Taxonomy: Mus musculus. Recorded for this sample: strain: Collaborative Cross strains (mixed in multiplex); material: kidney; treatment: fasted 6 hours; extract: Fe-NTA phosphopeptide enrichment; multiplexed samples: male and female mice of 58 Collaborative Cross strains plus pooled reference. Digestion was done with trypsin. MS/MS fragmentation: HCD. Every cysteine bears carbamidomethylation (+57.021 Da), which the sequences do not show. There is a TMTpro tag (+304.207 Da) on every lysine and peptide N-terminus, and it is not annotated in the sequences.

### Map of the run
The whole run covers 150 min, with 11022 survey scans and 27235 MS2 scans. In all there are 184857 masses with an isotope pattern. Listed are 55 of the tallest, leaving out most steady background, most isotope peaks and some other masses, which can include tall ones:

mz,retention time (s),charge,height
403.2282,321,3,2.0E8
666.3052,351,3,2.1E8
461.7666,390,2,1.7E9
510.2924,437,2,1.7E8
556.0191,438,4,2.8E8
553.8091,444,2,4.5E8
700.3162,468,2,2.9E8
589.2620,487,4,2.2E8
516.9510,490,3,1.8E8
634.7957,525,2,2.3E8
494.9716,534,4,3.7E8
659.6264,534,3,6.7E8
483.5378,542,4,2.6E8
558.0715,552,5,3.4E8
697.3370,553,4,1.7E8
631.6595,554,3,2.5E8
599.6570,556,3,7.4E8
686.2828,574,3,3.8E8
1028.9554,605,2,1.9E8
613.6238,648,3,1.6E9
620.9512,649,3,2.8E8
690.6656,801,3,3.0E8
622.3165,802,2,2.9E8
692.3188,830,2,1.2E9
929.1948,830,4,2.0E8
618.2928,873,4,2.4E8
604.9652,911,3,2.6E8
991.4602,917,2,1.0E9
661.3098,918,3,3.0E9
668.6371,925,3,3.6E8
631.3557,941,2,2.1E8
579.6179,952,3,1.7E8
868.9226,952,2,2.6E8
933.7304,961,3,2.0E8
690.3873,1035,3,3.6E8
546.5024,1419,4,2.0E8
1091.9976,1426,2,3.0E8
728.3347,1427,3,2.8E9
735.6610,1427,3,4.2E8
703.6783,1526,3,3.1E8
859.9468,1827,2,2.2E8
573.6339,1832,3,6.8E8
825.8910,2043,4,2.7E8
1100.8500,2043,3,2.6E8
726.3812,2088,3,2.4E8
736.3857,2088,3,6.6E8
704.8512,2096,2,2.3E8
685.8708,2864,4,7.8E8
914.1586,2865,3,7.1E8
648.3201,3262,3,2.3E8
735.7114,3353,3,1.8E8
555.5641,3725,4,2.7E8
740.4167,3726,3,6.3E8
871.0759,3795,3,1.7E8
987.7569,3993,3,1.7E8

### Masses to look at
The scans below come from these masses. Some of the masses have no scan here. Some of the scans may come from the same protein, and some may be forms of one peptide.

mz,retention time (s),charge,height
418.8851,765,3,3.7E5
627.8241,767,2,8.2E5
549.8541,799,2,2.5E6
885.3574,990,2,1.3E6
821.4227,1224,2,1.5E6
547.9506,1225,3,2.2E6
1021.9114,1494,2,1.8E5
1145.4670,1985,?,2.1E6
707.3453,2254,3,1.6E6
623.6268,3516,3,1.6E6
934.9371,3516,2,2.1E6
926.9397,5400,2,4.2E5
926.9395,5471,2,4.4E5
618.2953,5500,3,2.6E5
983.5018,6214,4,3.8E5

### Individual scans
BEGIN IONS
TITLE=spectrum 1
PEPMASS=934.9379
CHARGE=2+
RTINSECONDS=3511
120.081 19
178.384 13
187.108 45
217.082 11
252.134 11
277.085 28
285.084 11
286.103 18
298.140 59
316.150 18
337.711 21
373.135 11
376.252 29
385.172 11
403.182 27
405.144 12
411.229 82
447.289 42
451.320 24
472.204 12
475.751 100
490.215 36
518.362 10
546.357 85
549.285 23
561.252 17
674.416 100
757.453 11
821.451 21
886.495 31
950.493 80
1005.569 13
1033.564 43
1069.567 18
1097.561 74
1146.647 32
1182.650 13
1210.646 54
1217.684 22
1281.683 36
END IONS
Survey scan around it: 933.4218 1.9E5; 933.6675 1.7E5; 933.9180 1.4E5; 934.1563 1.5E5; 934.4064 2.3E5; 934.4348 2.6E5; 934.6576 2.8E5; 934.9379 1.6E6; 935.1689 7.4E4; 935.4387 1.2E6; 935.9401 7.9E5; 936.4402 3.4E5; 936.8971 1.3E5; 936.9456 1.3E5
Assignments: 285.08 is y2 +S(ph)V, 376.25 is b1 +A, 447.29 is b2 +A, 546.36 is b3 +V, 674.42 is b4 +Q, 821.45 is b5 +M(ox), 950.49 is b6 +E, 1097.56 is b7 +F, 1210.65 is b8 +L, 1281.68 is b9 +A, 187.11 is y2-H3PO4, 316.15 is y3-H3PO4, 403.18 is y4-H3PO4, 490.22 is y5-H3PO4, 561.25 is y6-H3PO4, 757.45 is b5-CH4SO, 886.50 is b6-CH4SO, 1033.56 is b7-CH4SO, 1146.65 is b8-CH4SO, 1217.68 is b9-CH4SO, 518.36 is a3, 1069.57 is a7, 1182.65 is a8, 217.08 is SE internal, 277.09 is M(ox)E internal, 405.14 is QM(ox)E internal, 120.08 is imm F
Rank 1: AAVQM(ox)EFLASSES(ph)V
Certainty: probable
Alternatives: AAVQM(ox)EFLASS(ph)ESV [unlikely]
These differ only in where the modification sits.
Protein: Solute carrier family 2, facilitated glucose transporter member 2 (Slc2a2, P14246)

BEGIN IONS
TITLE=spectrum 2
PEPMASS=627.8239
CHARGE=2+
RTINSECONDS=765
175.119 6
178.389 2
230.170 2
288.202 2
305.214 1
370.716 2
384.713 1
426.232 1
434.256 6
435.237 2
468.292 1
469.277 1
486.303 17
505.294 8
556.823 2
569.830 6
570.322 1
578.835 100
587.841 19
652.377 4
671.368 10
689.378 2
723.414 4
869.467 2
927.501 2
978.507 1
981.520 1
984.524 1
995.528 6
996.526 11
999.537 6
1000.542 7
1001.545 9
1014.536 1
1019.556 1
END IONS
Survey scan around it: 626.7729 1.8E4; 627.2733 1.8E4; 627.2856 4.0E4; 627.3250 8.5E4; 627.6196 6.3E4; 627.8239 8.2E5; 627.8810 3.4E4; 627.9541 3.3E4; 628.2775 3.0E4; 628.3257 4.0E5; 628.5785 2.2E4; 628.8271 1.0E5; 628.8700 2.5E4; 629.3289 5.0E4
Assignments: 175.12 is y1 +R, 288.20 is y2 +L, 486.30 is y4 +PT, 434.26 is b1 +E, 505.29 is b2 +A, 468.29 is y4-H2O, 469.28 is y4-NH3, 652.38 is y6-H3PO4, 723.41 is y7-H3PO4, 671.37 is b4-H3PO4, 869.47 is b6-H3PO4, 578.84 is precursor-H3PO4^2+, 305.21 is whole tag
Rank 1: EAPS(ph)PTLR
Certainty: confident
Alternatives: none in contention
Protein: Adenomatous polyposis coli protein (Apc, Q61315)

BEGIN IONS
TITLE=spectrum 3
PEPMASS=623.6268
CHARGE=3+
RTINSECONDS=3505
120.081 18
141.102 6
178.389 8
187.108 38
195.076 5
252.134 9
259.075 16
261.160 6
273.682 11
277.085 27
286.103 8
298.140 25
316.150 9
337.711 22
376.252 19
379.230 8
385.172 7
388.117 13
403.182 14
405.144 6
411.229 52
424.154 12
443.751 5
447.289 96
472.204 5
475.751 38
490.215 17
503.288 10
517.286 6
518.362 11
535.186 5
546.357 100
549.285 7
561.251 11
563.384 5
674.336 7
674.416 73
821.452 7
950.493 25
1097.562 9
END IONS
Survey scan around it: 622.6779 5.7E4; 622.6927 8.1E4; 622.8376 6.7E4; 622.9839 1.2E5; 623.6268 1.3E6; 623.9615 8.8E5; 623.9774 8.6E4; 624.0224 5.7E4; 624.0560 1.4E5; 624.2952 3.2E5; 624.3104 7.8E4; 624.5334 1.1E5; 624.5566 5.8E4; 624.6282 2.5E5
Same neutral mass as scan 1, at another charge and at about the same time. The peaks in common include scan 1's b1, b2, b3, b4, b5, b6 and b7.
Assignments: 376.25 is b1 +A, 447.29 is b2 +A, 546.36 is b3 +V, 674.42 is b4 +Q, 821.45 is b5 +M(ox), 950.49 is b6 +E, 1097.56 is b7 +F, 187.11 is y2-H3PO4, 316.15 is y3-H3PO4, 403.18 is y4-H3PO4, 490.22 is y5-H3PO4, 561.25 is y6-H3PO4, 674.34 is y7-H3PO4, 518.36 is a3, 259.08 is M(ox)E-H2O internal, 261.16 is FL internal, 277.09 is M(ox)E internal, 405.14 is QM(ox)E internal, 424.15 is M(ox)EF internal, 120.08 is imm F
Rank 1: AAVQM(ox)EFLASSES(ph)V
Certainty: likely
Alternatives: AAVQM(ox)EFLASS(ph)ESV [unlikely]
These differ only in where the modification sits.
Protein: Solute carrier family 2, facilitated glucose transporter member 2 (Slc2a2, P14246)

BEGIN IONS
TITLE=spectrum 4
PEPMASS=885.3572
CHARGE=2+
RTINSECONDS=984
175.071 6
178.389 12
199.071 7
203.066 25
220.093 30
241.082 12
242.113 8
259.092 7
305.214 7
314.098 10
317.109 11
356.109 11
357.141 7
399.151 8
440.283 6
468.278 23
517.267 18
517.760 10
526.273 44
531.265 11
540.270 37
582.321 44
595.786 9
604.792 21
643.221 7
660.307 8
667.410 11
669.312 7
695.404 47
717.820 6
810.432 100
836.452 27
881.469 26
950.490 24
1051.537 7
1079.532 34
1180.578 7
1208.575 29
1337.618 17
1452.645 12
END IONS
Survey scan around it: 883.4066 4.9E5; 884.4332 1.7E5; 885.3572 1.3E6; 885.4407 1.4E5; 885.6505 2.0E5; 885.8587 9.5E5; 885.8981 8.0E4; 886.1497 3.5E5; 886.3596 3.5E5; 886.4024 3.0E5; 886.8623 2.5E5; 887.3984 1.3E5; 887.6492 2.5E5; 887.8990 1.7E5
Assignments: 220.09 is y2 +SN, 468.28 is b1 +Y, 582.32 is b2 +N, 695.40 is b3 +L, 810.43 is b4 +D, 881.47 is b5 +A, 203.07 is y2-NH3, 317.11 is y3-H2O, 950.49 is b6-H3PO4, 1079.53 is b7-H3PO4, 1208.58 is b8-H3PO4, 1337.62 is b9-H3PO4, 1452.65 is b10-H3PO4, 440.28 is a1, 667.41 is a3, 241.08 is EE-H2O internal, 259.09 is EE internal, 305.21 is whole tag
Rank 1: YNLDAS(ph)EEEDSN
Certainty: confident
Alternatives: none in contention
Protein: Zinc finger Ran-binding domain-containing protein 2 (Zranb2, Q9R020)

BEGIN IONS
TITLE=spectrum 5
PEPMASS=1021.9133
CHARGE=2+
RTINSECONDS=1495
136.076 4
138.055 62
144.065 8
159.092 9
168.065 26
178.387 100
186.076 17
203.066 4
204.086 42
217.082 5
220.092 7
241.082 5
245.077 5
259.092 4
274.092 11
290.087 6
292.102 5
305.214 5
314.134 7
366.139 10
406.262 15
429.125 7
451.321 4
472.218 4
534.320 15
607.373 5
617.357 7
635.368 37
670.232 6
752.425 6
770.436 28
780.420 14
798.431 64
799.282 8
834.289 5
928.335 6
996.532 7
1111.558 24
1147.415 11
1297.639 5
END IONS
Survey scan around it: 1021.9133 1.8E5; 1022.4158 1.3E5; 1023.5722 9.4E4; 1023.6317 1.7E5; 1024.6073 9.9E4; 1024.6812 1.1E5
Assignments: 220.09 is y2 +SN, 406.26 is b1 +T, 534.32 is b2 +Q, 635.37 is b3 +T, 798.43 is b4 +Y, 996.53 is b6 +PT, 1111.56 is b7 +D, 1297.64 is b8 +W, 203.07 is y2-NH3, 834.29 is y7-H3PO4, 1147.42 is y10-H3PO4, 617.36 is b3-H2O, 780.42 is b4-H2O, 607.37 is a3, 770.44 is a4, 314.13 is PTD internal, 136.08 is imm Y, 159.09 is imm W, 305.21 is whole tag
Rank 1: TQTYPTDWS(ph)DDESN
Certainty: probable
Alternatives: TQTYPTDWSDDES(ph)N [unlikely]
These differ only in where the modification sits.
Protein: Protein kinase C and casein kinase substrate in neurons 2 (Pacsin2, A0A2R8W6S4)

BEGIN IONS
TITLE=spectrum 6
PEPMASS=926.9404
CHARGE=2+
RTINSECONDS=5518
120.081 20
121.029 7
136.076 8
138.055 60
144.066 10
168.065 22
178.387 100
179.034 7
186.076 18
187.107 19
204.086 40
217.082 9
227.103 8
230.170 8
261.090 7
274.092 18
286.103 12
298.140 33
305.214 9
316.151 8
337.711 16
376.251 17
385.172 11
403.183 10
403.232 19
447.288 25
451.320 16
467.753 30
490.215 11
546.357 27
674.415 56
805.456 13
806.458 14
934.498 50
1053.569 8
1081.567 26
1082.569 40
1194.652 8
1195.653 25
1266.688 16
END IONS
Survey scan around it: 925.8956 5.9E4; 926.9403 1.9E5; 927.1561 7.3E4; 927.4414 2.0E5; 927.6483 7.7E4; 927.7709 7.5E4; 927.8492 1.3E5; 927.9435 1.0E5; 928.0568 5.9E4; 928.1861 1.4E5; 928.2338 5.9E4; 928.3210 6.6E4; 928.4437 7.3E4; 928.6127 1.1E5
Compared with scan 1, the neutral mass is about 16.00 Da lighter. Recurring here: that scan's b1, b2, b3 and b4. Shifted by that mass: that scan's b5 to 805.46, b6 to 934.50, b7 to 1081.57, b8 to 1194.65.
Assignments: 376.25 is b1 +A, 447.29 is b2 +A, 546.36 is b3 +V, 674.42 is b4 +Q, 805.46 is b5 +M, 934.50 is b6 +E, 1081.57 is b7 +F, 1194.65 is b8 +L, 187.11 is y2-H3PO4, 316.15 is y3-H3PO4, 403.18 is y4-H3PO4, 490.22 is y5-H3PO4, 1053.57 is a7, 120.08 is imm F, 305.21 is whole tag
Rank 1: AAVQMEFLASSES(ph)V
Certainty: possible
Alternatives: AAVQMEFLASS(ph)ESV [unlikely]; AAVQMEFLAS(ph)SESV [unlikely]
These differ only in where the modification sits.
Protein: Solute carrier family 2, facilitated glucose transporter member 2 (Slc2a2, P14246)

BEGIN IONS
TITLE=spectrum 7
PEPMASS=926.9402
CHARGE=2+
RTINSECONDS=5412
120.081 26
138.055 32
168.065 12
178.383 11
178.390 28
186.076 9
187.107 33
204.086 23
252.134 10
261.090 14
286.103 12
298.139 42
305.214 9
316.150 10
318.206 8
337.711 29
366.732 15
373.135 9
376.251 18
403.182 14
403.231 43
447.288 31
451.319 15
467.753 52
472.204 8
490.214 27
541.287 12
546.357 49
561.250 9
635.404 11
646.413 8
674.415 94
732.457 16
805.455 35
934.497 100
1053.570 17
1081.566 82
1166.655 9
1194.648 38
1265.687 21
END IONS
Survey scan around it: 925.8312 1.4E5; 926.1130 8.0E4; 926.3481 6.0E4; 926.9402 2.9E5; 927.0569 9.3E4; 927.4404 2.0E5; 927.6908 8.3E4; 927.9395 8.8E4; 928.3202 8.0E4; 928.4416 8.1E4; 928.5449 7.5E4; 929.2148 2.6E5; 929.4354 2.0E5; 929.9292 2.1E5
Compared with scan 1, the neutral mass is about 16.00 Da lighter. Shared peaks include scan 1's b1, b2, b3 and b4. Moved by the same mass: that scan's b5 to 805.46, b6 to 934.50, b7 to 1081.57, b8 to 1194.65, b9 to 1265.69.
Assignments: 376.25 is b1 +A, 447.29 is b2 +A, 546.36 is b3 +V, 674.42 is b4 +Q, 805.46 is b5 +M, 934.50 is b6 +E, 1081.57 is b7 +F, 1194.65 is b8 +L, 1265.69 is b9 +A, 187.11 is y2-H3PO4, 316.15 is y3-H3PO4, 403.18 is y4-H3PO4, 490.21 is y5-H3PO4, 561.25 is y6-H3PO4, 646.41 is a4, 1053.57 is a7, 1166.66 is a8, 261.09 is ME internal, 120.08 is imm F, 305.21 is whole tag
Rank 1: AAVQMEFLASSES(ph)V
Certainty: possible
Alternatives: AAVQMEFLASS(ph)ESV [unlikely]; AAVQMEFLAS(ph)SESV [unlikely]
These differ only in where the modification sits.
Protein: Solute carrier family 2, facilitated glucose transporter member 2 (Slc2a2, P14246)

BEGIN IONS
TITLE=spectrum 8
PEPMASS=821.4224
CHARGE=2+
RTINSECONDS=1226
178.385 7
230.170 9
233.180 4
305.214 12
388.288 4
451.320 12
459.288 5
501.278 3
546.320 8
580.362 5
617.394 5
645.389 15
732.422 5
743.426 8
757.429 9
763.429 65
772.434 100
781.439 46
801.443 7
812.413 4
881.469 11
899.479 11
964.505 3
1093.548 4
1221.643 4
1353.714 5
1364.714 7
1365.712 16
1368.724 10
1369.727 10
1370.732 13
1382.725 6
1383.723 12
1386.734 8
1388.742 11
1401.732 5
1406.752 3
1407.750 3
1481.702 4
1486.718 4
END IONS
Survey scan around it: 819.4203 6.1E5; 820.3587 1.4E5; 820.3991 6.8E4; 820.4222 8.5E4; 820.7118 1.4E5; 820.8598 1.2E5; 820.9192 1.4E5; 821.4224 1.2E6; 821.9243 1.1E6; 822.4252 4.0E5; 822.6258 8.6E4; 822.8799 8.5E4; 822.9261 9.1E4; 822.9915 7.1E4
Assignments: 451.32 is y1 +K, 580.36 is y2 +E, 743.43 is y3 +Y, 459.29 is b2 +PG, 546.32 is b3 +S, 645.39 is b4 +V, 732.42 is b5 +S, 899.48 is y5-H3PO4, 801.44 is b6-H3PO4, 964.51 is b7-H3PO4, 1093.55 is b8-H3PO4, 617.39 is a4, 772.43 is precursor-H3PO4^2+, 812.41 is precursor-H2O^2+, 305.21 is whole tag
Rank 1: PGSVSS(ph)YEK
Certainty: probable
Alternatives: none in contention
Protein: Protein kinase C and casein kinase substrate in neurons 2 (Pacsin2, A0A2R8W6S4)

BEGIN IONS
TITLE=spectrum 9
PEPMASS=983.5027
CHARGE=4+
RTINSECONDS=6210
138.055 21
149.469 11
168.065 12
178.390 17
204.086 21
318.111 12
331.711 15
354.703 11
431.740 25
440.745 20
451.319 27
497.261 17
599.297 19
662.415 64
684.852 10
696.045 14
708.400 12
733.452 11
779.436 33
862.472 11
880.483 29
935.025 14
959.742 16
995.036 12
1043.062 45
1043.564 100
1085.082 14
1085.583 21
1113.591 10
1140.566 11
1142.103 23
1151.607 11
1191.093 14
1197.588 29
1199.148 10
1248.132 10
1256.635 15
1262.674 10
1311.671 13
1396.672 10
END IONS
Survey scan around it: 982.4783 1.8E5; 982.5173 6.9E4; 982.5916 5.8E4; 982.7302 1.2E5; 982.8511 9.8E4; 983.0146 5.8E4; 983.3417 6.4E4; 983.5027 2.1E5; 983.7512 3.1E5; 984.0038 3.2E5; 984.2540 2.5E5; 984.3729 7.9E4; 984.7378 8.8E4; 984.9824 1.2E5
Assignments: 451.32 is y1 +K, 662.42 is y3 +PN, 331.71 is y3^2+, 733.45 is y4 +A, 1043.06 is y17^2+, 708.40 is b4, 779.44 is b5 +A, 880.48 is b6 +T, 1140.57 is b8 +ME, 1197.59 is b9 +G, 862.47 is b6-H2O, 318.11 is MEG internal, 1043.56 is y17^2+ M+1
Rank 1: FGQAATMEGIGAIGGT(ph)PPAFNRPAPGAEFAPNK
Certainty: probable
Alternatives: none in contention
Protein: Non-POU domain-containing octamer-binding protein (Nono, Q99K48)

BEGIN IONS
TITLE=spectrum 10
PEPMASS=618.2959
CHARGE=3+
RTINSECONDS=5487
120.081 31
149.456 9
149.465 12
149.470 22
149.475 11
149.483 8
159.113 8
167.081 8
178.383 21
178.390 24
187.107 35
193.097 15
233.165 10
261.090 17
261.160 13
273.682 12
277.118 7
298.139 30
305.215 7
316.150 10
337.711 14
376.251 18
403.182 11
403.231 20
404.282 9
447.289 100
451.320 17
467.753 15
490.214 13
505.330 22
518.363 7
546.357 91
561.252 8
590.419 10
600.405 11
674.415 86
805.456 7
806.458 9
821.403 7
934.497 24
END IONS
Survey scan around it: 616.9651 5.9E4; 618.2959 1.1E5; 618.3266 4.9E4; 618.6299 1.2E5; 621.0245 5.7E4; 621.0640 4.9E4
Against scan 1, the neutral mass is about 16.00 Da lighter. Shared peaks include that scan's b1, b2, b3 and b4. Moved by the same mass: that scan's b5 to 805.46, b6 to 934.50.
Assignments: 376.25 is b1 +A, 447.29 is b2 +A, 546.36 is b3 +V, 674.42 is b4 +Q, 805.46 is b5 +M, 934.50 is b6 +E, 187.11 is y2-H3PO4, 316.15 is y3-H3PO4, 403.18 is y4-H3PO4, 490.21 is y5-H3PO4, 561.25 is y6-H3PO4, 821.40 is y8-H3PO4, 518.36 is a3, 233.17 is FL-CO internal, 261.09 is ME internal, 261.16 is FL internal, 277.12 is EF internal, 120.08 is imm F, 305.22 is whole tag
Rank 1: AAVQMEFLASSES(ph)V
Certainty: likely
Alternatives: AAVQMEFLASS(ph)ESV [unlikely]; AAVQMEFLAS(ph)SESV [unlikely]
These differ only in where the modification sits.
Protein: Solute carrier family 2, facilitated glucose transporter member 2 (Slc2a2, P14246)

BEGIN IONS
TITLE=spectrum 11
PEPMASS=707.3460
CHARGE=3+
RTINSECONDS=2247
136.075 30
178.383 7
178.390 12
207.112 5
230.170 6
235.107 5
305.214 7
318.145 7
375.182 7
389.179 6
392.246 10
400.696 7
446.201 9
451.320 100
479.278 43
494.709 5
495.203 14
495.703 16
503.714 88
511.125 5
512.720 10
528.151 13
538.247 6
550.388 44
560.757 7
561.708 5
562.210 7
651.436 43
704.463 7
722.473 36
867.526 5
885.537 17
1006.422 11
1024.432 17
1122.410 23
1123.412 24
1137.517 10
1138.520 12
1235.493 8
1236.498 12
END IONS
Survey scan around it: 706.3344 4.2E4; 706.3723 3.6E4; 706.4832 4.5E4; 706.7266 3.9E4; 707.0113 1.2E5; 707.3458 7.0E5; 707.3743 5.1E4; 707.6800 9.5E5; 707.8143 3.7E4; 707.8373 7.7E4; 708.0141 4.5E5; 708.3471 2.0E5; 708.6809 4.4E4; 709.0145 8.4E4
Assignments: 451.32 is y1 +K, 550.39 is y2 +V, 651.44 is y3 +T, 722.47 is y4 +A, 885.54 is y5 +Y, 392.25 is b1 +S, 479.28 is b2 +S, 1122.41 is b7, 1235.49 is b8 +L, 704.46 is y4-H2O, 867.53 is y5-H2O, 1024.43 is b7-H3PO4, 1137.52 is b8-H3PO4, 207.11 is YA-CO internal, 235.11 is YA internal, 136.08 is imm Y, 305.21 is whole tag, 1123.41 is b7 M+1, 1138.52 is b8-H3PO4 M+1, 1236.50 is b8 M+1
Rank 1: SSSS(ph)CNDLYATVK
Certainty: possible
Alternatives: SSS(ph)SCNDLYATVK [possible]; SS(ph)SSCNDLYATVK [unlikely]
These differ only in where the modification sits.
Protein: Phosphoprotein associated with glycosphingolipid-enriched microdomains 1 (Pag1, Q3U1F9)

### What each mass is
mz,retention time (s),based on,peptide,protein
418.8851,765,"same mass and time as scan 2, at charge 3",EAPS(ph)PTLR,Apc
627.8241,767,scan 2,EAPS(ph)PTLR,Apc
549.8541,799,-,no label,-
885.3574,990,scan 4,YNLDAS(ph)EEEDSN,Zranb2
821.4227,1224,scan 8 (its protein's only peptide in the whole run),PGSVSS(ph)YEK,Pacsin2 (rests on one peptide)
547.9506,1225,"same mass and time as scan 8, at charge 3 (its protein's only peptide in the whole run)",PGSVSS(ph)YEK,Pacsin2 (rests on one peptide)
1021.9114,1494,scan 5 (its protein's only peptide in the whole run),TQTYPTDWS(ph)DDESN (site uncertain),Pacsin2 (rests on one peptide)
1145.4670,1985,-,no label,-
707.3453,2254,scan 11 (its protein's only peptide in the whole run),SSSS(ph)CNDLYATVK (site uncertain),Pag1 (rests on one peptide)
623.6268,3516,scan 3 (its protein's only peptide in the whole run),AAVQM(ox)EFLASSES(ph)V (site uncertain),Slc2a2 (rests on one peptide)
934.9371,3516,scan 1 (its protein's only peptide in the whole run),AAVQM(ox)EFLASSES(ph)V (site uncertain),Slc2a2 (rests on one peptide)
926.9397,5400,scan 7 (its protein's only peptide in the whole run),AAVQMEFLASSES(ph)V (site uncertain),Slc2a2 (rests on one peptide)
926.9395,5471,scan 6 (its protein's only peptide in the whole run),AAVQMEFLASSES(ph)V (site uncertain),Slc2a2 (rests on one peptide)
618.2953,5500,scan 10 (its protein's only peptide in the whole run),AAVQMEFLASSES(ph)V (site uncertain),Slc2a2 (rests on one peptide)
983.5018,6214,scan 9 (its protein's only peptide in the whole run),FGQAATMEGIGAIGGT(ph)PPAFNRPAPGAEFAPNK,Nono (rests on one peptide)

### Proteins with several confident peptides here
- Scans 5 and 8: 2 peptides of Protein kinase C and casein kinase substrate in neurons 2 (Pacsin2, A0A2R8W6S4). These scans cover residues 168-190 of its 272 residues.